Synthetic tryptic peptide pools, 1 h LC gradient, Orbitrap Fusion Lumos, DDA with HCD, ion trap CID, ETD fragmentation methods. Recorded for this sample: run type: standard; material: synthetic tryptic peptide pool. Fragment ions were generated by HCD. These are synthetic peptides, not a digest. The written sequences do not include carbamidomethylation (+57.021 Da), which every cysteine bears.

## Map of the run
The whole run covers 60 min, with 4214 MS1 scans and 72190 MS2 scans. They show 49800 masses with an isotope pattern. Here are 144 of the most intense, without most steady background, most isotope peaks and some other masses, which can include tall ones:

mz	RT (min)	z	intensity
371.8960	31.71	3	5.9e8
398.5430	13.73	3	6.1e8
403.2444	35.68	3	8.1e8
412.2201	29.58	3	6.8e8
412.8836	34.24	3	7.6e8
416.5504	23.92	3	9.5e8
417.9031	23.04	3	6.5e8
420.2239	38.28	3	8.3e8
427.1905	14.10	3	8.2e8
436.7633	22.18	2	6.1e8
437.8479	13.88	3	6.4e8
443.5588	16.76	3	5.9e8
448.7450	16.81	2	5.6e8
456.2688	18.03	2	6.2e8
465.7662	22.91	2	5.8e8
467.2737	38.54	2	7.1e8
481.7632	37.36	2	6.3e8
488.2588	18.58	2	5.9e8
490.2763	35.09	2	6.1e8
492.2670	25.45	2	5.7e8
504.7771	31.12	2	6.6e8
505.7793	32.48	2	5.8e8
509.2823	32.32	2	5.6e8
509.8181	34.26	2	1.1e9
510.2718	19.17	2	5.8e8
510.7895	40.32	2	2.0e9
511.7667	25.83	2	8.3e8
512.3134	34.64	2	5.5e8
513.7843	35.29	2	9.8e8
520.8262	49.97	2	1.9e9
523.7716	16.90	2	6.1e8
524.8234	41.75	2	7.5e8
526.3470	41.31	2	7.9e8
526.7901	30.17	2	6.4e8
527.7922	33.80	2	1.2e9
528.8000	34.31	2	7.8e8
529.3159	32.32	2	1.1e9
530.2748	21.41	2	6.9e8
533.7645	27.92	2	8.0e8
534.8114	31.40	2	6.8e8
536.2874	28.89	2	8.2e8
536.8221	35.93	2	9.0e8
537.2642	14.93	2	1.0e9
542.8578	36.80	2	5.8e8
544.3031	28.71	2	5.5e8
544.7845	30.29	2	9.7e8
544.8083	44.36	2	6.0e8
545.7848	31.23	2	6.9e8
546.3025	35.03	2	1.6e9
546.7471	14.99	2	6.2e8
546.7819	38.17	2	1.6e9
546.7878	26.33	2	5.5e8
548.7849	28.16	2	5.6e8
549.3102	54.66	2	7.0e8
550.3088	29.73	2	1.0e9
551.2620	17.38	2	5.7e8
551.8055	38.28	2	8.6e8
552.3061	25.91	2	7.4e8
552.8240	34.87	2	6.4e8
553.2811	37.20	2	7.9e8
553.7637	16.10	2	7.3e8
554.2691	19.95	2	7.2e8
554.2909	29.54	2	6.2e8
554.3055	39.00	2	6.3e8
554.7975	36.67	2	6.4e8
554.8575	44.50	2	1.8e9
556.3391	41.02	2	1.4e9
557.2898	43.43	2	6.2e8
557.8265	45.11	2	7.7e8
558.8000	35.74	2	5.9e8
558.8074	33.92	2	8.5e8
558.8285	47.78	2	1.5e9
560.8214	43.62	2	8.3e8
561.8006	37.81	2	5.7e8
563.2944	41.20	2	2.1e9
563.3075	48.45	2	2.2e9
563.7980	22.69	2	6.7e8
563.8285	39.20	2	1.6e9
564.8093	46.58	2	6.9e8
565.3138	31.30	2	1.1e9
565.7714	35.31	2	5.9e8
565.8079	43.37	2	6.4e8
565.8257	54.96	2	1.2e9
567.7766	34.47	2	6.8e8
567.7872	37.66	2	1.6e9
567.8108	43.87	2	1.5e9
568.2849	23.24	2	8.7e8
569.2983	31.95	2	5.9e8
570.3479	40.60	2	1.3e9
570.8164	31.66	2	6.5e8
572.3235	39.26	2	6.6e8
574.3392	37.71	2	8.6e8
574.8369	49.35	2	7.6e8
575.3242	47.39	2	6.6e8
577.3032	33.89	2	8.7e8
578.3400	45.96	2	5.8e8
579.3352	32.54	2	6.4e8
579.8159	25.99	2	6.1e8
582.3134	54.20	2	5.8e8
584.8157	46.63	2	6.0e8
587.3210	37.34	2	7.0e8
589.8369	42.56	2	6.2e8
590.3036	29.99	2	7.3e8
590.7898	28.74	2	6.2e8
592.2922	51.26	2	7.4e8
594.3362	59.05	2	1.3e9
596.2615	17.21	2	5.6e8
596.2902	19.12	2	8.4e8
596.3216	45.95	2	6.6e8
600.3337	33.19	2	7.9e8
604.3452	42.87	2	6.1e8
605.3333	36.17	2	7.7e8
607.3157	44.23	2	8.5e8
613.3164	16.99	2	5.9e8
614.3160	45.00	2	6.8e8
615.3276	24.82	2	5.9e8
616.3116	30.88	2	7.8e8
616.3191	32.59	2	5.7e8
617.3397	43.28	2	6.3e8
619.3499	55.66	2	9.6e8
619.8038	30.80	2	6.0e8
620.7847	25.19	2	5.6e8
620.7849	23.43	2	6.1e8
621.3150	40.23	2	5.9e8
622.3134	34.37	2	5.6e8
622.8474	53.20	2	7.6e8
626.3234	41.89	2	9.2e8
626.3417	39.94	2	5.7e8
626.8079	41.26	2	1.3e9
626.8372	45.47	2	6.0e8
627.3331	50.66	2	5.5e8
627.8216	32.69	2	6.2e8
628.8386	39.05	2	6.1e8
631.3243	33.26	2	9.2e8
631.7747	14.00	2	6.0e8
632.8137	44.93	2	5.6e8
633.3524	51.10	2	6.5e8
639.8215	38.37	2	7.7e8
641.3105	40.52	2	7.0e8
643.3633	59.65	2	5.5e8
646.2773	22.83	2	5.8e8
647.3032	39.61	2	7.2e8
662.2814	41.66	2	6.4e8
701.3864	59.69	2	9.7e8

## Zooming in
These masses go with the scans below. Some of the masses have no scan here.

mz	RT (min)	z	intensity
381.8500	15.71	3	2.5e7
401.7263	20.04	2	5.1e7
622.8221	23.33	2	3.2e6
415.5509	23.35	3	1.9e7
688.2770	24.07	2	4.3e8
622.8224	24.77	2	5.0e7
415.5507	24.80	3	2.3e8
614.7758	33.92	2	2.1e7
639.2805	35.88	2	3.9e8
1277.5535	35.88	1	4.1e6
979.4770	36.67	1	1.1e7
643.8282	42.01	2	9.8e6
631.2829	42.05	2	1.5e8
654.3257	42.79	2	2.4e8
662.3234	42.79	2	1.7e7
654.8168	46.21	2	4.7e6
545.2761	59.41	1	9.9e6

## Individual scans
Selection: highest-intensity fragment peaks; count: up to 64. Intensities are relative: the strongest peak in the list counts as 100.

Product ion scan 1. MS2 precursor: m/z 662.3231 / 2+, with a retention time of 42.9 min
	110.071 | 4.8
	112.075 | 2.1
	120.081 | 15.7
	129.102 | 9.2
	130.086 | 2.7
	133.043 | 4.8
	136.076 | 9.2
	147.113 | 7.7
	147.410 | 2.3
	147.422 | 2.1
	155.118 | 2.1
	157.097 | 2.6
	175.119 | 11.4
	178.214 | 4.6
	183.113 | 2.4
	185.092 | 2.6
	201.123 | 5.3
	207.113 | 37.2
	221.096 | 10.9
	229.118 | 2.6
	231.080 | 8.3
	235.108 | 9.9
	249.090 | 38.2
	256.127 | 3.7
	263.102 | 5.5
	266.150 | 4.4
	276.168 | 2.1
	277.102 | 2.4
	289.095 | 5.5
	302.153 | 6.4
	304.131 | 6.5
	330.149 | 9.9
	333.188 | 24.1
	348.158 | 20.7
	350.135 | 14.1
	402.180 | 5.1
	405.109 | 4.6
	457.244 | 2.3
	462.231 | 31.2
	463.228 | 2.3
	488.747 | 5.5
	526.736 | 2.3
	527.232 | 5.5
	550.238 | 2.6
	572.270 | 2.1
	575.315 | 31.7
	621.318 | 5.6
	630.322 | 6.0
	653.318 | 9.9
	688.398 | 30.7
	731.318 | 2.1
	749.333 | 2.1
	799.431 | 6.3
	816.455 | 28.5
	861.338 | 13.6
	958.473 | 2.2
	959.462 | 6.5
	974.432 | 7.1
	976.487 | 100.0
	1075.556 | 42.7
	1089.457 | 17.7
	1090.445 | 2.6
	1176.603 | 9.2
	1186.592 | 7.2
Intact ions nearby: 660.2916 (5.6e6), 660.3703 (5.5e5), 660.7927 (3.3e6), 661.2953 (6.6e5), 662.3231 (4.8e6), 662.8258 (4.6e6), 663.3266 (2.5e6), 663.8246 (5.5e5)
ID: M(+15.99)TVCQLIEGTR (almost certain)
Ion assignments:
	110.071 | 4.8 [unassigned]
	112.075 | 2.1 [unassigned]
	120.081 | 15.7 [unassigned]
	129.102 | 9.2 [unassigned]
	130.086 | 2.7 [unassigned]
	133.043 | 4.8 [Imm-C(cam)]
	136.076 | 9.2 [unassigned]
	147.113 | 7.7 [unassigned]
	147.410 | 2.3 [unassigned]
	147.422 | 2.1 [unassigned]
	155.118 | 2.1 [unassigned]
	157.097 | 2.6 [unassigned]
	175.119 | 11.4 [y1]
	178.214 | 4.6 [unassigned]
	183.113 | 2.4 [int TV-18]
	185.092 | 2.6 [b2-64]
	201.123 | 5.3 [int TV]
	207.113 | 37.2 [unassigned]
	221.096 | 10.9 [a2]
	229.118 | 2.6 [unassigned]
	231.080 | 8.3 [b2-18]
	235.108 | 9.9 [unassigned]
	249.090 | 38.2 [b2]
	256.127 | 3.7 [unassigned]
	263.102 | 5.5 [unassigned]
	266.150 | 4.4 [unassigned]
	276.168 | 2.1 [y2]
	277.102 | 2.4 [unassigned]
	289.095 | 5.5 [int CQ]
	302.153 | 6.4 [unassigned]
	304.131 | 6.5 [unassigned]
	330.149 | 9.9 [b3-18]
	333.188 | 24.1 [y3]
	348.158 | 20.7 [b3]
	350.135 | 14.1 [unassigned]
	402.180 | 5.1 [int CQL]
	405.109 | 4.6 [unassigned]
	457.244 | 2.3 [unassigned]
	462.231 | 31.2 [y4]
	463.228 | 2.3 [y4 M+1]
	488.747 | 5.5 [y8^2]
	526.736 | 2.3 [unassigned]
	527.232 | 5.5 [unassigned]
	550.238 | 2.6 [unassigned]
	572.270 | 2.1 [unassigned]
	575.315 | 31.7 [y5]
	621.318 | 5.6 [unassigned]
	630.322 | 6.0 [parent-64^2]
	653.318 | 9.9 [parent-18^2]
	688.398 | 30.7 [y6]
	731.318 | 2.1 [b6-18]
	749.333 | 2.1 [b6]
	799.431 | 6.3 [y7-17]
	816.455 | 28.5 [y7]
	861.338 | 13.6 [unassigned]
	958.473 | 2.2 [y8-18]
	959.462 | 6.5 [y8-17]
	974.432 | 7.1 [b8-17]
	976.487 | 100.0 [y8]
	1075.556 | 42.7 [y9]
	1089.457 | 17.7 [unassigned]
	1090.445 | 2.6 [unassigned]
	1176.603 | 9.2 [y10]
	1186.592 | 7.2 [unassigned]

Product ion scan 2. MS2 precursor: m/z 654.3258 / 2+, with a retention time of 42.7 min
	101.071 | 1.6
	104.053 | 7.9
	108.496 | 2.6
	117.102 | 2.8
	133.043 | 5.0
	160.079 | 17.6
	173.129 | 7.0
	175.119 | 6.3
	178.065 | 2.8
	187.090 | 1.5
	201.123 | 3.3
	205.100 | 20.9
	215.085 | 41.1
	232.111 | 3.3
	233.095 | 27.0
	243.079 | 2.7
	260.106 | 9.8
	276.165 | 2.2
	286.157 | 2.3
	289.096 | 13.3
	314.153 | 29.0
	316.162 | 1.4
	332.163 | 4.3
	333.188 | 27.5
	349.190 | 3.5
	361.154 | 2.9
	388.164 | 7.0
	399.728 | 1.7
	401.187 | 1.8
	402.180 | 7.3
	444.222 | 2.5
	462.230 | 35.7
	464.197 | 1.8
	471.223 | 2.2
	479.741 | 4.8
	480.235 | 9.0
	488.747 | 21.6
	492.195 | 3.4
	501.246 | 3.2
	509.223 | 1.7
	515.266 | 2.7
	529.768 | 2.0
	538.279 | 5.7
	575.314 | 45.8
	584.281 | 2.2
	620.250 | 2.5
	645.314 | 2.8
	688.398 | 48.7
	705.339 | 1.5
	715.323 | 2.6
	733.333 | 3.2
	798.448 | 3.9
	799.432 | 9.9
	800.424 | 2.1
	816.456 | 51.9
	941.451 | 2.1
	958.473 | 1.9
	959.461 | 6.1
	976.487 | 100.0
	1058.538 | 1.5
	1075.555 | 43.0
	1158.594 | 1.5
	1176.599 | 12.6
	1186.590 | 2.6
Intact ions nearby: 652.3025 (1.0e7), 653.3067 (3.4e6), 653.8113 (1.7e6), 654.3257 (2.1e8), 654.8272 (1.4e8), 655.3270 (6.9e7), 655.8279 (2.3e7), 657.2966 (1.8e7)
Against scan 1, this peptide measures about 15.99 Da lighter. Recurring here: scan 1's y4, y5, y6, y7, y8, y8^2, y9 and y10. Moved by the same mass: scan 1's b2 to 233.10, b3 to 332.16, b6 to 733.33.
ID: MTVCQLIEGTR (almost certain)
Ion assignments:
	101.071 | 1.6 [Imm-Q]
	104.053 | 7.9 [Imm-M]
	108.496 | 2.6 [unassigned]
	117.102 | 2.8 [unassigned]
	133.043 | 5.0 [Imm-C(cam)]
	160.079 | 17.6 [unassigned]
	173.129 | 7.0 [int TV-28]
	175.119 | 6.3 [y1]
	178.065 | 2.8 [unassigned]
	187.090 | 1.5 [unassigned]
	201.123 | 3.3 [int TV]
	205.100 | 20.9 [a2]
	215.085 | 41.1 [b2-18]
	232.111 | 3.3 [int VC-28]
	233.095 | 27.0 [b2]
	243.079 | 2.7 [unassigned]
	260.106 | 9.8 [int VC]
	276.165 | 2.2 [y2]
	286.157 | 2.3 [unassigned]
	289.096 | 13.3 [int CQ]
	314.153 | 29.0 [b3-18]
	316.162 | 1.4 [y3-17]
	332.163 | 4.3 [b3]
	333.188 | 27.5 [y3]
	349.190 | 3.5 [unassigned]
	361.154 | 2.9 [int TVC]
	388.164 | 7.0 [int VCQ]
	399.728 | 1.7 [y7-18^2]
	401.187 | 1.8 [unassigned]
	402.180 | 7.3 [int CQL]
	444.222 | 2.5 [y4-18]
	462.230 | 35.7 [y4]
	464.197 | 1.8 [a4]
	471.223 | 2.2 [unassigned]
	479.741 | 4.8 [y8-18^2]
	480.235 | 9.0 [y8-17^2]
	488.747 | 21.6 [y8^2]
	492.195 | 3.4 [b4]
	501.246 | 3.2 [int VCQL]
	509.223 | 1.7 [unassigned]
	515.266 | 2.7 [int CQLI]
	529.768 | 2.0 [y9-17^2]
	538.279 | 5.7 [y9^2]
	575.314 | 45.8 [y5]
	584.281 | 2.2 [unassigned]
	620.250 | 2.5 [b5]
	645.314 | 2.8 [parent-18^2]
	688.398 | 48.7 [y6]
	705.339 | 1.5 [a6]
	715.323 | 2.6 [b6-18]
	733.333 | 3.2 [b6]
	798.448 | 3.9 [y7-18]
	799.432 | 9.9 [y7-17]
	800.424 | 2.1 [y7-17 M+1]
	816.456 | 51.9 [y7]
	941.451 | 2.1 [unassigned]
	958.473 | 1.9 [unassigned]
	959.461 | 6.1 [y8-17]
	976.487 | 100.0 [y8]
	1058.538 | 1.5 [unassigned]
	1075.555 | 43.0 [y9]
	1158.594 | 1.5 [y10-18]
	1176.599 | 12.6 [y10]
	1186.590 | 2.6 [unassigned]

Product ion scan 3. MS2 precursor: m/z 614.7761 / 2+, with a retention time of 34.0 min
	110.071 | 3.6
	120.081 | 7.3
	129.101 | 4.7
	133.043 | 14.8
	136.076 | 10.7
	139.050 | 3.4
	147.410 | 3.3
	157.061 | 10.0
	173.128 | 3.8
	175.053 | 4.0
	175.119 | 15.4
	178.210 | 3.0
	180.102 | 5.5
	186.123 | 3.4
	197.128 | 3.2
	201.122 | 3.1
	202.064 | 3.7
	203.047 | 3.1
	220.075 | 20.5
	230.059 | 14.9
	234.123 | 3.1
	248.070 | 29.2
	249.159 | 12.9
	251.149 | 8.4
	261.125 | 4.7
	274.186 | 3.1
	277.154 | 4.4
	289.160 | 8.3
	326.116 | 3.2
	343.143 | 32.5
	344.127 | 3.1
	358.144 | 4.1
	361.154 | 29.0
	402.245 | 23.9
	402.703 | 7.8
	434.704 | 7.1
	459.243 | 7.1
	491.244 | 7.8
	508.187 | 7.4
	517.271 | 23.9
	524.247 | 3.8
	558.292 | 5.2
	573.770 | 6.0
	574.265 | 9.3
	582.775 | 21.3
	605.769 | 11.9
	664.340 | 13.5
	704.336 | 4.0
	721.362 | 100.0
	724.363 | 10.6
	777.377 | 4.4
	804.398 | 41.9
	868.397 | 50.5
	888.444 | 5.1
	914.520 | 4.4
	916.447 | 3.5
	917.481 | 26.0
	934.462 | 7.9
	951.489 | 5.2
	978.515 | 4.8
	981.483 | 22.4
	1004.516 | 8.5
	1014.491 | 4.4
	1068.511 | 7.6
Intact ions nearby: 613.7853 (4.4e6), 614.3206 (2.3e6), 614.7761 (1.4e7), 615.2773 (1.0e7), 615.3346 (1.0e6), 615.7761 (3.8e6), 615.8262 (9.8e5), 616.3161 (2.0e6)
ID: CSLM(+15.99)GFDLNR (almost certain)
Ion assignments:
	110.071 | 3.6 [unassigned]
	120.081 | 7.3 [Imm-F]
	129.101 | 4.7 [unassigned]
	133.043 | 14.8 [a1]
	136.076 | 10.7 [unassigned]
	139.050 | 3.4 [unassigned]
	147.410 | 3.3 [unassigned]
	157.061 | 10.0 [unassigned]
	173.128 | 3.8 [int SL-28]
	175.053 | 4.0 [unassigned]
	175.119 | 15.4 [y1]
	178.210 | 3.0 [unassigned]
	180.102 | 5.5 [unassigned]
	186.123 | 3.4 [unassigned]
	197.128 | 3.2 [unassigned]
	201.122 | 3.1 [int SL]
	202.064 | 3.7 [unassigned]
	203.047 | 3.1 [unassigned]
	220.075 | 20.5 [a2]
	230.059 | 14.9 [b2-18]
	234.123 | 3.1 [unassigned]
	248.070 | 29.2 [b2]
	249.159 | 12.9 [unassigned]
	251.149 | 8.4 [unassigned]
	261.125 | 4.7 [int LM(+15.99)]
	274.186 | 3.1 [unassigned]
	277.154 | 4.4 [unassigned]
	289.160 | 8.3 [y2]
	326.116 | 3.2 [unassigned]
	343.143 | 32.5 [b3-18]
	344.127 | 3.1 [unassigned]
	358.144 | 4.1 [unassigned]
	361.154 | 29.0 [b3]
	402.245 | 23.9 [y3]
	402.703 | 7.8 [y7-64^2]
	434.704 | 7.1 [y7^2]
	459.243 | 7.1 [y8-64^2]
	491.244 | 7.8 [y8^2]
	508.187 | 7.4 [b4]
	517.271 | 23.9 [y4]
	524.247 | 3.8 [unassigned]
	558.292 | 5.2 [unassigned]
	573.770 | 6.0 [unassigned]
	574.265 | 9.3 [unassigned]
	582.775 | 21.3 [parent-64^2]
	605.769 | 11.9 [parent-18^2]
	664.340 | 13.5 [y5]
	704.336 | 4.0 [y6-17]
	721.362 | 100.0 [y6]
	724.363 | 10.6 [unassigned]
	777.377 | 4.4 [unassigned]
	804.398 | 41.9 [y7-64]
	868.397 | 50.5 [y7]
	888.444 | 5.1 [unassigned]
	914.520 | 4.4 [unassigned]
	916.447 | 3.5 [unassigned]
	917.481 | 26.0 [y8-64]
	934.462 | 7.9 [unassigned]
	951.489 | 5.2 [unassigned]
	978.515 | 4.8 [unassigned]
	981.483 | 22.4 [y8]
	1004.516 | 8.5 [y9-64]
	1014.491 | 4.4 [unassigned]
	1068.511 | 7.6 [y9]

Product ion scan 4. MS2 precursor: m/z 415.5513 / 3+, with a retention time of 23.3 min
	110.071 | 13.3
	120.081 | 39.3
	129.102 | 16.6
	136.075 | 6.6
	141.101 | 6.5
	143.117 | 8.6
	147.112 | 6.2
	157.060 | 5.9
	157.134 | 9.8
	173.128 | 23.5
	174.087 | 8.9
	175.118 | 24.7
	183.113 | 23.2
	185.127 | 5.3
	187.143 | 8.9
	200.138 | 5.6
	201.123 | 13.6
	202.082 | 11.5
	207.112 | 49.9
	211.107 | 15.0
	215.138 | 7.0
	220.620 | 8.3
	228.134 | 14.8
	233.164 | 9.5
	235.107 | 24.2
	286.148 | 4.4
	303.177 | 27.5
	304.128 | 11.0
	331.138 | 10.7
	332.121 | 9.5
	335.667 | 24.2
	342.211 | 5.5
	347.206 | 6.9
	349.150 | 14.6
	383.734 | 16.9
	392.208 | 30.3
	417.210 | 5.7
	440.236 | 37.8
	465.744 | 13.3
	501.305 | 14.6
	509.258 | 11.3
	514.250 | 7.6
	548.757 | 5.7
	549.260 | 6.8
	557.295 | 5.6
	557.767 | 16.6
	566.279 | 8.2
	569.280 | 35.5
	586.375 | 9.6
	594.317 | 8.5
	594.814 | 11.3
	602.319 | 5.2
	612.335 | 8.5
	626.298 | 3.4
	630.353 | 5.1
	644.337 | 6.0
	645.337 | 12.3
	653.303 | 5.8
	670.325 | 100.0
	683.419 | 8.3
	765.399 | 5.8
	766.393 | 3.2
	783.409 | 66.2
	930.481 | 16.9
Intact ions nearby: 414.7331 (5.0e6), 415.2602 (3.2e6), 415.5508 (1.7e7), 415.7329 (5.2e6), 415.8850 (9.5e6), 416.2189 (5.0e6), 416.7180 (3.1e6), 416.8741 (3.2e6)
ID: LNSFLTEHQR (almost certain)
Ion assignments:
	110.071 | 13.3 [Imm-H]
	120.081 | 39.3 [Imm-F]
	129.102 | 16.6 [unassigned]
	136.075 | 6.6 [unassigned]
	141.101 | 6.5 [unassigned]
	143.117 | 8.6 [unassigned]
	147.112 | 6.2 [unassigned]
	157.060 | 5.9 [unassigned]
	157.134 | 9.8 [unassigned]
	173.128 | 23.5 [unassigned]
	174.087 | 8.9 [int NS-28]
	175.118 | 24.7 [y1]
	183.113 | 23.2 [unassigned]
	185.127 | 5.3 [unassigned]
	187.143 | 8.9 [int LT-28]
	200.138 | 5.6 [a2]
	201.123 | 13.6 [unassigned]
	202.082 | 11.5 [int NS]
	207.112 | 49.9 [int SF-28]
	211.107 | 15.0 [b2-17]
	215.138 | 7.0 [int LT]
	220.620 | 8.3 [y3^2]
	228.134 | 14.8 [b2]
	233.164 | 9.5 [unassigned]
	235.107 | 24.2 [int SF]
	286.148 | 4.4 [y2-17]
	303.177 | 27.5 [y2]
	304.128 | 11.0 [unassigned]
	331.138 | 10.7 [int NSF-18]
	332.121 | 9.5 [unassigned]
	335.667 | 24.2 [y5^2]
	342.211 | 5.5 [unassigned]
	347.206 | 6.9 [unassigned]
	349.150 | 14.6 [int NSF]
	383.734 | 16.9 [unassigned]
	392.208 | 30.3 [y6^2]
	417.210 | 5.7 [unassigned]
	440.236 | 37.8 [y3]
	465.744 | 13.3 [y7^2]
	501.305 | 14.6 [unassigned]
	509.258 | 11.3 [y8^2]
	514.250 | 7.6 [unassigned]
	548.757 | 5.7 [unassigned]
	549.260 | 6.8 [unassigned]
	557.295 | 5.6 [unassigned]
	557.767 | 16.6 [y9-17^2]
	566.279 | 8.2 [y9^2]
	569.280 | 35.5 [y4]
	586.375 | 9.6 [unassigned]
	594.317 | 8.5 [unassigned]
	594.814 | 11.3 [unassigned]
	602.319 | 5.2 [unassigned]
	612.335 | 8.5 [unassigned]
	626.298 | 3.4 [unassigned]
	630.353 | 5.1 [unassigned]
	644.337 | 6.0 [unassigned]
	645.337 | 12.3 [unassigned]
	653.303 | 5.8 [y5-17]
	670.325 | 100.0 [y5]
	683.419 | 8.3 [unassigned]
	765.399 | 5.8 [y6-18]
	766.393 | 3.2 [y6-18 M+1]
	783.409 | 66.2 [y6]
	930.481 | 16.9 [y7]

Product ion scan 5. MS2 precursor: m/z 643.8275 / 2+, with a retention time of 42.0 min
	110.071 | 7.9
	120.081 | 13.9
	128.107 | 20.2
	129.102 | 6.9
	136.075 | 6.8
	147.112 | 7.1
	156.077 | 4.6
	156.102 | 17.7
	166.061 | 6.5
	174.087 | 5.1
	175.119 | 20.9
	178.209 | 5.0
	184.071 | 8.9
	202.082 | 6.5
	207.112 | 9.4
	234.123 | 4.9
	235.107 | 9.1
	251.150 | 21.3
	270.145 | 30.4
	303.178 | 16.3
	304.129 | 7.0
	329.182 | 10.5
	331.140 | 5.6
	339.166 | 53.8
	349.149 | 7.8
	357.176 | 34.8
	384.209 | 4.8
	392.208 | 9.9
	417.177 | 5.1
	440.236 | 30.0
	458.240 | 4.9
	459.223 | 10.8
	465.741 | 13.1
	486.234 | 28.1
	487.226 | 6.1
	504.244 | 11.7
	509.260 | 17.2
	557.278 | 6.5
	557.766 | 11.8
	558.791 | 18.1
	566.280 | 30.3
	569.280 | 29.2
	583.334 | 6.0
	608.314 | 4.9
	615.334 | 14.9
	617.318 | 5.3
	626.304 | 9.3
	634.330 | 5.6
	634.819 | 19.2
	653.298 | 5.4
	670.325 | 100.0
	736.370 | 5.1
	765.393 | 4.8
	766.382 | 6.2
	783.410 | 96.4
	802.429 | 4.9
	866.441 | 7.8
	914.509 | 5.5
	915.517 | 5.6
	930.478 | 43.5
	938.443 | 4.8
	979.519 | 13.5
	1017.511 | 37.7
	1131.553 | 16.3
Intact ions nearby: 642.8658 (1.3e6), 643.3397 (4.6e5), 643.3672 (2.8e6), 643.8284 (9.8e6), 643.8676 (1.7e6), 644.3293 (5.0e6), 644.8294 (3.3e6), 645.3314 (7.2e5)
Compared with scan 4, the neutral mass is about 42.01 Da heavier. The peaks in common include scan 4's y4, y5, y6, y6^2, y7, y7^2, y8^2 and y9^2. Moved by the same mass: that scan's b2 to 270.15.
ID: (+42.01)-LNSFLTEHQR (highly likely)
Ion assignments:
	110.071 | 7.9 [Imm-H]
	120.081 | 13.9 [Imm-F]
	128.107 | 20.2 [a1]
	129.102 | 6.9 [unassigned]
	136.075 | 6.8 [unassigned]
	147.112 | 7.1 [unassigned]
	156.077 | 4.6 [unassigned]
	156.102 | 17.7 [b1]
	166.061 | 6.5 [unassigned]
	174.087 | 5.1 [int NS-28]
	175.119 | 20.9 [y1]
	178.209 | 5.0 [unassigned]
	184.071 | 8.9 [int NS-18]
	202.082 | 6.5 [int NS]
	207.112 | 9.4 [int SF-28]
	234.123 | 4.9 [unassigned]
	235.107 | 9.1 [int SF]
	251.150 | 21.3 [unassigned]
	270.145 | 30.4 [b2]
	303.178 | 16.3 [y2]
	304.129 | 7.0 [unassigned]
	329.182 | 10.5 [a3]
	331.140 | 5.6 [int NSF-18]
	339.166 | 53.8 [b3-18]
	349.149 | 7.8 [int NSF]
	357.176 | 34.8 [b3]
	384.209 | 4.8 [unassigned]
	392.208 | 9.9 [y6^2]
	417.177 | 5.1 [unassigned]
	440.236 | 30.0 [y3]
	458.240 | 4.9 [unassigned]
	459.223 | 10.8 [unassigned]
	465.741 | 13.1 [y7^2]
	486.234 | 28.1 [b4-18]
	487.226 | 6.1 [unassigned]
	504.244 | 11.7 [b4]
	509.260 | 17.2 [y8^2]
	557.278 | 6.5 [y9-18^2]
	557.766 | 11.8 [y9-17^2]
	558.791 | 18.1 [unassigned]
	566.280 | 30.3 [y9^2]
	569.280 | 29.2 [y4]
	583.334 | 6.0 [unassigned]
	608.314 | 4.9 [unassigned]
	615.334 | 14.9 [unassigned]
	617.318 | 5.3 [unassigned]
	626.304 | 9.3 [unassigned]
	634.330 | 5.6 [unassigned]
	634.819 | 19.2 [parent-18^2]
	653.298 | 5.4 [y5-17]
	670.325 | 100.0 [y5]
	736.370 | 5.1 [unassigned]
	765.393 | 4.8 [y6-18]
	766.382 | 6.2 [y6-17]
	783.410 | 96.4 [y6]
	802.429 | 4.9 [unassigned]
	866.441 | 7.8 [unassigned]
	914.509 | 5.5 [unassigned]
	915.517 | 5.6 [unassigned]
	930.478 | 43.5 [y7]
	938.443 | 4.8 [unassigned]
	979.519 | 13.5 [unassigned]
	1017.511 | 37.7 [y8]
	1131.553 | 16.3 [y9]

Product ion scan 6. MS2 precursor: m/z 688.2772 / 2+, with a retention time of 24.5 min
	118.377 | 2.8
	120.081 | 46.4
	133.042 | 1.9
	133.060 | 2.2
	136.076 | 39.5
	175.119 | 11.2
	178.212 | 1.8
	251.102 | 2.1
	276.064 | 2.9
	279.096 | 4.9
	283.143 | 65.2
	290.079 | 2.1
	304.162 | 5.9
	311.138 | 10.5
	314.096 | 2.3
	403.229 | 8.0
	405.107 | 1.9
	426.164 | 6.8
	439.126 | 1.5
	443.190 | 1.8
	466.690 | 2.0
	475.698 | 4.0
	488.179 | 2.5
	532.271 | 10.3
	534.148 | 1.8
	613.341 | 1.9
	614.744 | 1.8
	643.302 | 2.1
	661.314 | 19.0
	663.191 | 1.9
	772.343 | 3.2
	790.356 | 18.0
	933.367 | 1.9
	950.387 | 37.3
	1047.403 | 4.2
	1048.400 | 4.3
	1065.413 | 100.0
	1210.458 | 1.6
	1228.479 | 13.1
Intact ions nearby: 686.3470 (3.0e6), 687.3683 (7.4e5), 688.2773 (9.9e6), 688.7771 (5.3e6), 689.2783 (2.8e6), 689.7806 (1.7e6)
ID: FYDCEEEVER (almost certain)
Ion assignments:
	118.377 | 2.8 [unassigned]
	120.081 | 46.4 [Imm-F]
	133.042 | 1.9 [Imm-C(cam)]
	133.060 | 2.2 [unassigned]
	136.076 | 39.5 [Imm-Y]
	175.119 | 11.2 [y1]
	178.212 | 1.8 [unassigned]
	251.102 | 2.1 [int YD-28]
	276.064 | 2.9 [int DC]
	279.096 | 4.9 [int YD]
	283.143 | 65.2 [a2]
	290.079 | 2.1 [int CE]
	304.162 | 5.9 [y2]
	311.138 | 10.5 [b2]
	314.096 | 2.3 [unassigned]
	403.229 | 8.0 [y3]
	405.107 | 1.9 [int DCE]
	426.164 | 6.8 [b3]
	439.126 | 1.5 [int YDC]
	443.190 | 1.8 [unassigned]
	466.690 | 2.0 [y7-18^2]
	475.698 | 4.0 [y7^2]
	488.179 | 2.5 [unassigned]
	532.271 | 10.3 [y4]
	534.148 | 1.8 [int DCEE]
	613.341 | 1.9 [unassigned]
	614.744 | 1.8 [y9^2]
	643.302 | 2.1 [y5-18]
	661.314 | 19.0 [y5]
	663.191 | 1.9 [unassigned]
	772.343 | 3.2 [y6-18]
	790.356 | 18.0 [y6]
	933.367 | 1.9 [y7-17]
	950.387 | 37.3 [y7]
	1047.403 | 4.2 [y8-18]
	1048.400 | 4.3 [y8-18 M+1]
	1065.413 | 100.0 [y8]
	1210.458 | 1.6 [y9-18]
	1228.479 | 13.1 [y9]

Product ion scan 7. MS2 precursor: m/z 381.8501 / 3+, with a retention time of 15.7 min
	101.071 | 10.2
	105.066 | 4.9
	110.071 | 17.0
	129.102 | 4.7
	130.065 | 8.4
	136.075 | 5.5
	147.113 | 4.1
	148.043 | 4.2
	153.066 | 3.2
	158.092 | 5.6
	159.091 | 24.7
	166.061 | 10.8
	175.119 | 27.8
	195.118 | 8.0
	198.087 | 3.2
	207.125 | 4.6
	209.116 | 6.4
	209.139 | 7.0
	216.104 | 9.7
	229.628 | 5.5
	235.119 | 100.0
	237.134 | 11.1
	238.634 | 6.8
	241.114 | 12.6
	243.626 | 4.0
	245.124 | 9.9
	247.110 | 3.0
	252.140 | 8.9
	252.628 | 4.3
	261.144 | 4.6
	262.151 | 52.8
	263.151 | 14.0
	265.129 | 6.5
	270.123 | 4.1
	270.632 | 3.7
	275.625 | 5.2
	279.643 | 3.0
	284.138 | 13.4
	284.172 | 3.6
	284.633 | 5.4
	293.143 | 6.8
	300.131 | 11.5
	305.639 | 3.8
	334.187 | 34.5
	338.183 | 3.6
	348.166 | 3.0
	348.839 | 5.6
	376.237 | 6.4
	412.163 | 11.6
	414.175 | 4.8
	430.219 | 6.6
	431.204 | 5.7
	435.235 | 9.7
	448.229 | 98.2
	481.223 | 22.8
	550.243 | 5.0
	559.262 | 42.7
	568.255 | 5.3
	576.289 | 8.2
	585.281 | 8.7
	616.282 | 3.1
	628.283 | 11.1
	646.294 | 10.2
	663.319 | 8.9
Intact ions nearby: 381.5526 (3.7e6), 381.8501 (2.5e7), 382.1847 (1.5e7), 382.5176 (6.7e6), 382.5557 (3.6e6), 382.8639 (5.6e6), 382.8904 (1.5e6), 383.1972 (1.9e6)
ID: PHVM(+15.99)SQWSR (almost certain)
Ion assignments:
	101.071 | 10.2 [Imm-Q]
	105.066 | 4.9 [unassigned]
	110.071 | 17.0 [Imm-H]
	129.102 | 4.7 [unassigned]
	130.065 | 8.4 [unassigned]
	136.075 | 5.5 [unassigned]
	147.113 | 4.1 [unassigned]
	148.043 | 4.2 [unassigned]
	153.066 | 3.2 [unassigned]
	158.092 | 5.6 [y1-17]
	159.091 | 24.7 [Imm-W]
	166.061 | 10.8 [unassigned]
	175.119 | 27.8 [y1]
	195.118 | 8.0 [unassigned]
	198.087 | 3.2 [unassigned]
	207.125 | 4.6 [a2]
	209.116 | 6.4 [unassigned]
	209.139 | 7.0 [int HV-28]
	216.104 | 9.7 [y3-17^2]
	229.628 | 5.5 [unassigned]
	235.119 | 100.0 [b2]
	237.134 | 11.1 [int HV]
	238.634 | 6.8 [unassigned]
	241.114 | 12.6 [b4^2]
	243.626 | 4.0 [unassigned]
	245.124 | 9.9 [y2-17]
	247.110 | 3.0 [int VM(+15.99)]
	252.140 | 8.9 [unassigned]
	252.628 | 4.3 [unassigned]
	261.144 | 4.6 [unassigned]
	262.151 | 52.8 [y2]
	263.151 | 14.0 [y2 M+1]
	265.129 | 6.5 [unassigned]
	270.123 | 4.1 [unassigned]
	270.632 | 3.7 [unassigned]
	275.625 | 5.2 [b5-18^2]
	279.643 | 3.0 [y4-18^2]
	284.138 | 13.4 [unassigned]
	284.172 | 3.6 [unassigned]
	284.633 | 5.4 [b5^2]
	293.143 | 6.8 [unassigned]
	300.131 | 11.5 [unassigned]
	305.639 | 3.8 [unassigned]
	334.187 | 34.5 [b3]
	338.183 | 3.6 [unassigned]
	348.166 | 3.0 [unassigned]
	348.839 | 5.6 [unassigned]
	376.237 | 6.4 [unassigned]
	412.163 | 11.6 [unassigned]
	414.175 | 4.8 [unassigned]
	430.219 | 6.6 [y3-18]
	431.204 | 5.7 [y3-17]
	435.235 | 9.7 [unassigned]
	448.229 | 98.2 [y3]
	481.223 | 22.8 [b4]
	550.243 | 5.0 [b5-18]
	559.262 | 42.7 [y4-17]
	568.255 | 5.3 [b5]
	576.289 | 8.2 [y4]
	585.281 | 8.7 [unassigned]
	616.282 | 3.1 [unassigned]
	628.283 | 11.1 [unassigned]
	646.294 | 10.2 [y5-17]
	663.319 | 8.9 [y5]

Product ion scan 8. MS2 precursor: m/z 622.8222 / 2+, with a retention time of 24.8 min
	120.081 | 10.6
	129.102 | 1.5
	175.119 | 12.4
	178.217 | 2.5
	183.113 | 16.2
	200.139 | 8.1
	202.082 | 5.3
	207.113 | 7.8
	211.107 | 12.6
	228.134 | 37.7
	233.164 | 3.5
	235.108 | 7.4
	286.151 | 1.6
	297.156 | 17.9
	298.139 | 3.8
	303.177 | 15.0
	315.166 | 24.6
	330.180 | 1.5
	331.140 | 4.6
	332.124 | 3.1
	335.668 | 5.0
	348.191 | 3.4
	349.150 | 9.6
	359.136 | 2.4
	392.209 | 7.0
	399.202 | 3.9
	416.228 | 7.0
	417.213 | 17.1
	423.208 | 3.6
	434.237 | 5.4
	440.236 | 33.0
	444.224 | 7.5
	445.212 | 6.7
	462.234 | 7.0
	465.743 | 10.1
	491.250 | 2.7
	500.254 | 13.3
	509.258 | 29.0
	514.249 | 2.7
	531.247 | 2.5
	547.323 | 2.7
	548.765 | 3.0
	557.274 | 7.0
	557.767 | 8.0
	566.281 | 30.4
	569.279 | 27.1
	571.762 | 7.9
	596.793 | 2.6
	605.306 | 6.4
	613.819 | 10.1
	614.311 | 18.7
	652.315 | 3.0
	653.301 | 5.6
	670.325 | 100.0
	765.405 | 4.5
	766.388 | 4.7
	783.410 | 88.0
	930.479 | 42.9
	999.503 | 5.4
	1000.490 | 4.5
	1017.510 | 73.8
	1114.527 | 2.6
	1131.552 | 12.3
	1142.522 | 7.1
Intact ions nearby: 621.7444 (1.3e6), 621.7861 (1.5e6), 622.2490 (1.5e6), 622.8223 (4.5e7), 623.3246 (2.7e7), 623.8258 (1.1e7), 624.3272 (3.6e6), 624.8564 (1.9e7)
Same neutral mass as scan 4, at another charge. The peaks in common include scan 4's y5, y5^2, y6, y6^2, y7, y7^2, y8^2 and y9^2.
ID: LNSFLTEHQR (almost certain)
Ion assignments:
	120.081 | 10.6 [Imm-F]
	129.102 | 1.5 [unassigned]
	175.119 | 12.4 [y1]
	178.217 | 2.5 [unassigned]
	183.113 | 16.2 [unassigned]
	200.139 | 8.1 [a2]
	202.082 | 5.3 [int NS]
	207.113 | 7.8 [int SF-28]
	211.107 | 12.6 [b2-17]
	228.134 | 37.7 [b2]
	233.164 | 3.5 [unassigned]
	235.108 | 7.4 [int SF]
	286.151 | 1.6 [y2-17]
	297.156 | 17.9 [b3-18]
	298.139 | 3.8 [b3-17]
	303.177 | 15.0 [y2]
	315.166 | 24.6 [b3]
	330.180 | 1.5 [int SFL-18]
	331.140 | 4.6 [int NSF-18]
	332.124 | 3.1 [unassigned]
	335.668 | 5.0 [y5^2]
	348.191 | 3.4 [int SFL]
	349.150 | 9.6 [int NSF]
	359.136 | 2.4 [unassigned]
	392.209 | 7.0 [y6^2]
	399.202 | 3.9 [unassigned]
	416.228 | 7.0 [unassigned]
	417.213 | 17.1 [unassigned]
	423.208 | 3.6 [y3-17]
	434.237 | 5.4 [a4]
	440.236 | 33.0 [y3]
	444.224 | 7.5 [b4-18]
	445.212 | 6.7 [b4-17]
	462.234 | 7.0 [b4]
	465.743 | 10.1 [y7^2]
	491.250 | 2.7 [int FLTE]
	500.254 | 13.3 [y8-18^2]
	509.258 | 29.0 [y8^2]
	514.249 | 2.7 [unassigned]
	531.247 | 2.5 [unassigned]
	547.323 | 2.7 [unassigned]
	548.765 | 3.0 [unassigned]
	557.274 | 7.0 [y9-18^2]
	557.767 | 8.0 [y9-17^2]
	566.281 | 30.4 [y9^2]
	569.279 | 27.1 [y4]
	571.762 | 7.9 [unassigned]
	596.793 | 2.6 [unassigned]
	605.306 | 6.4 [unassigned]
	613.819 | 10.1 [parent-18^2]
	614.311 | 18.7 [parent-17^2]
	652.315 | 3.0 [y5-18]
	653.301 | 5.6 [y5-17]
	670.325 | 100.0 [y5]
	765.405 | 4.5 [y6-18]
	766.388 | 4.7 [y6-17]
	783.410 | 88.0 [y6]
	930.479 | 42.9 [y7]
	999.503 | 5.4 [y8-18]
	1000.490 | 4.5 [y8-17]
	1017.510 | 73.8 [y8]
	1114.527 | 2.6 [y9-17]
	1131.552 | 12.3 [y9]
	1142.522 | 7.1 [unassigned]

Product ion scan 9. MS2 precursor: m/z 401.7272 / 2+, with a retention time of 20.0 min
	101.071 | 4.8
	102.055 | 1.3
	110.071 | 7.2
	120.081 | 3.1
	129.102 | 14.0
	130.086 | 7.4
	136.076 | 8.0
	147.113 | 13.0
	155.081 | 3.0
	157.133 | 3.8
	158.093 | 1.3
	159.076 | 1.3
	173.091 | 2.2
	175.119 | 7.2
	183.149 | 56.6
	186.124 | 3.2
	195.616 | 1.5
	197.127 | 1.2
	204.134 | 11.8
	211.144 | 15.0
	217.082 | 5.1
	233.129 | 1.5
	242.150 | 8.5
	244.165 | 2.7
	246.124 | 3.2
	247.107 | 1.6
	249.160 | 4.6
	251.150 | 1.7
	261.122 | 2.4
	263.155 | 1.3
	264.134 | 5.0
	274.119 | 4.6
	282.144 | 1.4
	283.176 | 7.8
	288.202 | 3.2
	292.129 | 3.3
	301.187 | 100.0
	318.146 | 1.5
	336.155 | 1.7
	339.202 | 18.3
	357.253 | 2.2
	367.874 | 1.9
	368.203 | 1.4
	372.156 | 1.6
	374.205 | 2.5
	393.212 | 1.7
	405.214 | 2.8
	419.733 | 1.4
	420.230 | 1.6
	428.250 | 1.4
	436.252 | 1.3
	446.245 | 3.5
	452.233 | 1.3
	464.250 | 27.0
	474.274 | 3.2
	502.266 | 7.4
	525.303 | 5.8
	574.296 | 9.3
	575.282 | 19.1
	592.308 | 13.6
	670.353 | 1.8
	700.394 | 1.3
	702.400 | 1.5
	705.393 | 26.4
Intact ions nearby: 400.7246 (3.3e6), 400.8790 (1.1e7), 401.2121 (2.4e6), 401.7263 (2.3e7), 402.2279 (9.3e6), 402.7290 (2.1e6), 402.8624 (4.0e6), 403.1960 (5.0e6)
ID: PLQYPGK (almost certain)
Ion assignments:
	101.071 | 4.8 [Imm-Q]
	102.055 | 1.3 [unassigned]
	110.071 | 7.2 [unassigned]
	120.081 | 3.1 [unassigned]
	129.102 | 14.0 [y1-18]
	130.086 | 7.4 [y1-17]
	136.076 | 8.0 [Imm-Y]
	147.113 | 13.0 [y1]
	155.081 | 3.0 [int PG]
	157.133 | 3.8 [unassigned]
	158.093 | 1.3 [unassigned]
	159.076 | 1.3 [unassigned]
	173.091 | 2.2 [unassigned]
	175.119 | 7.2 [unassigned]
	183.149 | 56.6 [a2]
	186.124 | 3.2 [y2-18]
	195.616 | 1.5 [unassigned]
	197.127 | 1.2 [unassigned]
	204.134 | 11.8 [y2]
	211.144 | 15.0 [b2]
	217.082 | 5.1 [unassigned]
	233.129 | 1.5 [int YP-28]
	242.150 | 8.5 [int LQ]
	244.165 | 2.7 [unassigned]
	246.124 | 3.2 [unassigned]
	247.107 | 1.6 [unassigned]
	249.160 | 4.6 [unassigned]
	251.150 | 1.7 [unassigned]
	261.122 | 2.4 [int YP]
	263.155 | 1.3 [unassigned]
	264.134 | 5.0 [int QY-28]
	274.119 | 4.6 [unassigned]
	282.144 | 1.4 [unassigned]
	283.176 | 7.8 [y3-18]
	288.202 | 3.2 [unassigned]
	292.129 | 3.3 [int QY]
	301.187 | 100.0 [y3]
	318.146 | 1.5 [int YPG]
	336.155 | 1.7 [unassigned]
	339.202 | 18.3 [b3]
	357.253 | 2.2 [unassigned]
	367.874 | 1.9 [unassigned]
	368.203 | 1.4 [unassigned]
	372.156 | 1.6 [unassigned]
	374.205 | 2.5 [unassigned]
	393.212 | 1.7 [parent-17^2]
	405.214 | 2.8 [int LQY]
	419.733 | 1.4 [unassigned]
	420.230 | 1.6 [unassigned]
	428.250 | 1.4 [unassigned]
	436.252 | 1.3 [unassigned]
	446.245 | 3.5 [y4-18]
	452.233 | 1.3 [unassigned]
	464.250 | 27.0 [y4]
	474.274 | 3.2 [a4]
	502.266 | 7.4 [b4]
	525.303 | 5.8 [unassigned]
	574.296 | 9.3 [unassigned]
	575.282 | 19.1 [y5-17]
	592.308 | 13.6 [y5]
	670.353 | 1.8 [unassigned]
	700.394 | 1.3 [unassigned]
	702.400 | 1.5 [unassigned]
	705.393 | 26.4 [y6]

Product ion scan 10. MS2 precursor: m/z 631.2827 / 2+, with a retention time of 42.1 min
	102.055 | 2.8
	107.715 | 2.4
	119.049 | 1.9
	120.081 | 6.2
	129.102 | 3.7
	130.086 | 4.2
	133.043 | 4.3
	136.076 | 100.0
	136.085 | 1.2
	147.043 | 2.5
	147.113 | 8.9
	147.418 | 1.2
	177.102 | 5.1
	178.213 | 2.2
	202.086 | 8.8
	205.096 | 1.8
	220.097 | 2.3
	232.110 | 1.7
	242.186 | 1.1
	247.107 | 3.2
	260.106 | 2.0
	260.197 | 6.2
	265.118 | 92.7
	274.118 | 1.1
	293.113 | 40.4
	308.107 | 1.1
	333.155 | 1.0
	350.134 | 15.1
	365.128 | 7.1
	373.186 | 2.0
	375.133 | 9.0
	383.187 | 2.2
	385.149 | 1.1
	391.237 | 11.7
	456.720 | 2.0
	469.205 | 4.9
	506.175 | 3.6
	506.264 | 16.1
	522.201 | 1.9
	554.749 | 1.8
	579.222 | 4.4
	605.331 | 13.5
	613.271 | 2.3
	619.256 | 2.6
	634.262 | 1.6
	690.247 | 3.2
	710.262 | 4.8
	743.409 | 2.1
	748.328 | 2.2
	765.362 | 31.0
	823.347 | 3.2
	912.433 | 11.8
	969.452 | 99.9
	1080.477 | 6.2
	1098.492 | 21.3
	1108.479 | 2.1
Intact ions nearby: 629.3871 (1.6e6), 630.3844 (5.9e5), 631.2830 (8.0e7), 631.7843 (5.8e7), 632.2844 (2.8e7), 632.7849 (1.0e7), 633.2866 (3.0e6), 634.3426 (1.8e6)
ID: YEGFCVDMLK (almost certain)
Ion assignments:
	102.055 | 2.8 [Imm-E]
	107.715 | 2.4 [unassigned]
	119.049 | 1.9 [unassigned]
	120.081 | 6.2 [Imm-F]
	129.102 | 3.7 [y1-18]
	130.086 | 4.2 [y1-17]
	133.043 | 4.3 [Imm-C(cam)]
	136.076 | 100.0 [Imm-Y]
	136.085 | 1.2 [unassigned]
	147.043 | 2.5 [unassigned]
	147.113 | 8.9 [y1]
	147.418 | 1.2 [unassigned]
	177.102 | 5.1 [int GF-28]
	178.213 | 2.2 [unassigned]
	202.086 | 8.8 [unassigned]
	205.096 | 1.8 [int GF]
	220.097 | 2.3 [unassigned]
	232.110 | 1.7 [int CV-28]
	242.186 | 1.1 [y2-18]
	247.107 | 3.2 [unassigned]
	260.106 | 2.0 [int CV]
	260.197 | 6.2 [y2]
	265.118 | 92.7 [a2]
	274.118 | 1.1 [unassigned]
	293.113 | 40.4 [b2]
	308.107 | 1.1 [int FC]
	333.155 | 1.0 [unassigned]
	350.134 | 15.1 [b3]
	365.128 | 7.1 [int GFC]
	373.186 | 2.0 [unassigned]
	375.133 | 9.0 [int CVD]
	383.187 | 2.2 [y6^2]
	385.149 | 1.1 [unassigned]
	391.237 | 11.7 [y3]
	456.720 | 2.0 [y7^2]
	469.205 | 4.9 [unassigned]
	506.175 | 3.6 [int CVDM]
	506.264 | 16.1 [y4]
	522.201 | 1.9 [int FCVD]
	554.749 | 1.8 [unassigned]
	579.222 | 4.4 [unassigned]
	605.331 | 13.5 [y5]
	613.271 | 2.3 [unassigned]
	619.256 | 2.6 [unassigned]
	634.262 | 1.6 [unassigned]
	690.247 | 3.2 [unassigned]
	710.262 | 4.8 [unassigned]
	743.409 | 2.1 [unassigned]
	748.328 | 2.2 [unassigned]
	765.362 | 31.0 [y6]
	823.347 | 3.2 [unassigned]
	912.433 | 11.8 [y7]
	969.452 | 99.9 [y8]
	1080.477 | 6.2 [y9-18]
	1098.492 | 21.3 [y9]
	1108.479 | 2.1 [unassigned]

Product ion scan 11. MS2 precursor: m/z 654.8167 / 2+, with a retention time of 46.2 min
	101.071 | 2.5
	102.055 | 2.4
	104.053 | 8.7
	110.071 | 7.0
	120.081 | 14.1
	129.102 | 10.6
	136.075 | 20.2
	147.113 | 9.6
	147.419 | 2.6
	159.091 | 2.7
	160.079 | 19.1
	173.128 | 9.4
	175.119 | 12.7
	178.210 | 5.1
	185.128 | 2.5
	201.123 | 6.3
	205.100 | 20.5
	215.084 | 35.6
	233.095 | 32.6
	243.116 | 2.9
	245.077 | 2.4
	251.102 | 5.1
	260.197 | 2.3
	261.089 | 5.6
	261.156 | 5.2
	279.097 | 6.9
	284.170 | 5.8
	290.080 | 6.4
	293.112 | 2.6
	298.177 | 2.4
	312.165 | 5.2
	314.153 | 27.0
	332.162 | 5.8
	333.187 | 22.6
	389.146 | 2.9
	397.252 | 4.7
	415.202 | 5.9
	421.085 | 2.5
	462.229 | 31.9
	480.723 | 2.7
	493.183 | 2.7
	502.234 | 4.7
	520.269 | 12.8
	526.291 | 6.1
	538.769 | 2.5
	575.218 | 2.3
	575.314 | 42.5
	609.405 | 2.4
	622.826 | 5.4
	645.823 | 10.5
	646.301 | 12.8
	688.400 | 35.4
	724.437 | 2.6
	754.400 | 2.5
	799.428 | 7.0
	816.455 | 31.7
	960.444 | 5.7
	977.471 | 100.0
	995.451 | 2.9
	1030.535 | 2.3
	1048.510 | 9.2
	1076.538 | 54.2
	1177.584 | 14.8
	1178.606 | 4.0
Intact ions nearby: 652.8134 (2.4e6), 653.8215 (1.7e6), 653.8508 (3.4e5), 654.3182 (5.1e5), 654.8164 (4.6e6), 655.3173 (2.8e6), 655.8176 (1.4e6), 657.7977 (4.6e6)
Compared with scan 2, this peptide measures about 0.98 Da heavier. The peaks in common include scan 2's b2, b3, y1, y3, y4, y5 and y6. Moved by the same mass, divided by the ion's charge: that scan's y8 to 977.47, y9 to 1076.54, y9^2 to 538.77, y10 to 1177.58.
ID: MTVCQ(+0.98)LIEGTR (almost certain)
Ion assignments:
	101.071 | 2.5 [unassigned]
	102.055 | 2.4 [Imm-E]
	104.053 | 8.7 [Imm-M]
	110.071 | 7.0 [unassigned]
	120.081 | 14.1 [unassigned]
	129.102 | 10.6 [unassigned]
	136.075 | 20.2 [unassigned]
	147.113 | 9.6 [unassigned]
	147.419 | 2.6 [unassigned]
	159.091 | 2.7 [unassigned]
	160.079 | 19.1 [unassigned]
	173.128 | 9.4 [int TV-28]
	175.119 | 12.7 [y1]
	178.210 | 5.1 [unassigned]
	185.128 | 2.5 [unassigned]
	201.123 | 6.3 [int TV]
	205.100 | 20.5 [a2]
	215.084 | 35.6 [b2-18]
	233.095 | 32.6 [b2]
	243.116 | 2.9 [unassigned]
	245.077 | 2.4 [unassigned]
	251.102 | 5.1 [unassigned]
	260.197 | 2.3 [unassigned]
	261.089 | 5.6 [unassigned]
	261.156 | 5.2 [unassigned]
	279.097 | 6.9 [unassigned]
	284.170 | 5.8 [unassigned]
	290.080 | 6.4 [int CQ(+0.98)]
	293.112 | 2.6 [unassigned]
	298.177 | 2.4 [unassigned]
	312.165 | 5.2 [unassigned]
	314.153 | 27.0 [b3-18]
	332.162 | 5.8 [b3]
	333.187 | 22.6 [y3]
	389.146 | 2.9 [int VCQ(+0.98)]
	397.252 | 4.7 [unassigned]
	415.202 | 5.9 [unassigned]
	421.085 | 2.5 [unassigned]
	462.229 | 31.9 [y4]
	480.723 | 2.7 [y8-17^2]
	493.183 | 2.7 [unassigned]
	502.234 | 4.7 [int VCQ(+0.98)L]
	520.269 | 12.8 [unassigned]
	526.291 | 6.1 [unassigned]
	538.769 | 2.5 [y9^2]
	575.218 | 2.3 [unassigned]
	575.314 | 42.5 [y5]
	609.405 | 2.4 [unassigned]
	622.826 | 5.4 [unassigned]
	645.823 | 10.5 [unassigned]
	646.301 | 12.8 [parent-17^2]
	688.400 | 35.4 [y6]
	724.437 | 2.6 [unassigned]
	754.400 | 2.5 [unassigned]
	799.428 | 7.0 [y7-18]
	816.455 | 31.7 [unassigned]
	960.444 | 5.7 [y8-17]
	977.471 | 100.0 [y8]
	995.451 | 2.9 [unassigned]
	1030.535 | 2.3 [unassigned]
	1048.510 | 9.2 [unassigned]
	1076.538 | 54.2 [y9]
	1177.584 | 14.8 [y10]
	1178.606 | 4.0 [y10 M+1]

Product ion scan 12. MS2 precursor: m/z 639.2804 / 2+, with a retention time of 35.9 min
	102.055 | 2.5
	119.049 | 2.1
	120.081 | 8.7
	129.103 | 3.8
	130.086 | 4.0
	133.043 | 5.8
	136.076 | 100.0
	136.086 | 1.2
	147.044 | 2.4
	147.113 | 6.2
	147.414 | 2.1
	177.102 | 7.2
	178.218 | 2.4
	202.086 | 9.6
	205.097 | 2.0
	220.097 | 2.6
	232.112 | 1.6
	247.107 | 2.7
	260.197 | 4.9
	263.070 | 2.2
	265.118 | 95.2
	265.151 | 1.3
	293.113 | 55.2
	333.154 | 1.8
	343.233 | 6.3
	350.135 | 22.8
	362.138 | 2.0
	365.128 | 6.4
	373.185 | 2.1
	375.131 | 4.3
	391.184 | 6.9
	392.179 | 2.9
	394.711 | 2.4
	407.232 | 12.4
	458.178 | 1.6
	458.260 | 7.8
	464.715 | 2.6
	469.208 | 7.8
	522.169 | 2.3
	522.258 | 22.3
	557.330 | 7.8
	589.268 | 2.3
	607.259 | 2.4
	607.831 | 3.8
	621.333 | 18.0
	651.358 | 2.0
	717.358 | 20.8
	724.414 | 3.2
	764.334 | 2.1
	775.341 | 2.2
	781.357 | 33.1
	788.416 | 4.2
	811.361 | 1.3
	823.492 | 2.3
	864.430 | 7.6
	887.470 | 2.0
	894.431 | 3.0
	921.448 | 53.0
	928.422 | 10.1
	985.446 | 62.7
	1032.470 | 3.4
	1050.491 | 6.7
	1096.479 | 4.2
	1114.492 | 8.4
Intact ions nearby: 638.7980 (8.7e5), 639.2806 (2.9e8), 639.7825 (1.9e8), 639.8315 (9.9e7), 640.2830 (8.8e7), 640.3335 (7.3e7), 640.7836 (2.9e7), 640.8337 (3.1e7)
Relative to scan 10, the neutral mass is about 16.00 Da heavier. The peaks in common include scan 10's b2, b3, y1 and y2. Moved by the same mass, divided by the ion's charge: scan 10's y3 to 407.23, y4 to 522.26, y5 to 621.33, y6 to 781.36, y6^2 to 391.18.
ID: YEGFCVDM(+15.99)LK (almost certain)
Ion assignments:
	102.055 | 2.5 [Imm-E]
	119.049 | 2.1 [unassigned]
	120.081 | 8.7 [Imm-F]
	129.103 | 3.8 [y1-18]
	130.086 | 4.0 [y1-17]
	133.043 | 5.8 [Imm-C(cam)]
	136.076 | 100.0 [Imm-Y]
	136.086 | 1.2 [unassigned]
	147.044 | 2.4 [unassigned]
	147.113 | 6.2 [y1]
	147.414 | 2.1 [unassigned]
	177.102 | 7.2 [int GF-28]
	178.218 | 2.4 [unassigned]
	202.086 | 9.6 [unassigned]
	205.097 | 2.0 [int GF]
	220.097 | 2.6 [unassigned]
	232.112 | 1.6 [unassigned]
	247.107 | 2.7 [unassigned]
	260.197 | 4.9 [y2]
	263.070 | 2.2 [int DM(+15.99)]
	265.118 | 95.2 [a2]
	265.151 | 1.3 [unassigned]
	293.113 | 55.2 [b2]
	333.154 | 1.8 [unassigned]
	343.233 | 6.3 [y3-64]
	350.135 | 22.8 [b3]
	362.138 | 2.0 [int VDM(+15.99)]
	365.128 | 6.4 [int GFC]
	373.185 | 2.1 [unassigned]
	375.131 | 4.3 [int CVD]
	391.184 | 6.9 [y6^2]
	392.179 | 2.9 [unassigned]
	394.711 | 2.4 [unassigned]
	407.232 | 12.4 [y3]
	458.178 | 1.6 [unassigned]
	458.260 | 7.8 [y4-64]
	464.715 | 2.6 [y7^2]
	469.208 | 7.8 [unassigned]
	522.169 | 2.3 [int CVDM(+15.99)]
	522.258 | 22.3 [y4]
	557.330 | 7.8 [y5-64]
	589.268 | 2.3 [unassigned]
	607.259 | 2.4 [unassigned]
	607.831 | 3.8 [unassigned]
	621.333 | 18.0 [y5]
	651.358 | 2.0 [unassigned]
	717.358 | 20.8 [y6-64]
	724.414 | 3.2 [unassigned]
	764.334 | 2.1 [y6-17]
	775.341 | 2.2 [unassigned]
	781.357 | 33.1 [y6]
	788.416 | 4.2 [unassigned]
	811.361 | 1.3 [unassigned]
	823.492 | 2.3 [unassigned]
	864.430 | 7.6 [y7-64]
	887.470 | 2.0 [unassigned]
	894.431 | 3.0 [unassigned]
	921.448 | 53.0 [y8-64]
	928.422 | 10.1 [y7]
	985.446 | 62.7 [y8]
	1032.470 | 3.4 [unassigned]
	1050.491 | 6.7 [y9-64]
	1096.479 | 4.2 [y9-18]
	1114.492 | 8.4 [y9]

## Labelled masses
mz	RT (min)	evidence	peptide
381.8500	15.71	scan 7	PHVM(+15.99)SQWSR
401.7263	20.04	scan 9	PLQYPGK
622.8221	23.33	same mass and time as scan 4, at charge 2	LNSFLTEHQR
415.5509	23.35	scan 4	LNSFLTEHQR
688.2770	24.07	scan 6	FYDCEEEVER
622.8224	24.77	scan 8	LNSFLTEHQR
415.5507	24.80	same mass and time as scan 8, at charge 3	LNSFLTEHQR
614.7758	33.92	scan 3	CSLM(+15.99)GFDLNR
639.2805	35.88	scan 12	YEGFCVDM(+15.99)LK
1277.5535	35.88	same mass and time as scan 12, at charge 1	YEGFCVDM(+15.99)LK
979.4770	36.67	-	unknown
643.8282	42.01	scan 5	(+42.01)-LNSFLTEHQR
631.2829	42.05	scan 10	YEGFCVDMLK
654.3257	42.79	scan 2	MTVCQLIEGTR
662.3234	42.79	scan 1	M(+15.99)TVCQLIEGTR
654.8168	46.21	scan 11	MTVCQ(+0.98)LIEGTR
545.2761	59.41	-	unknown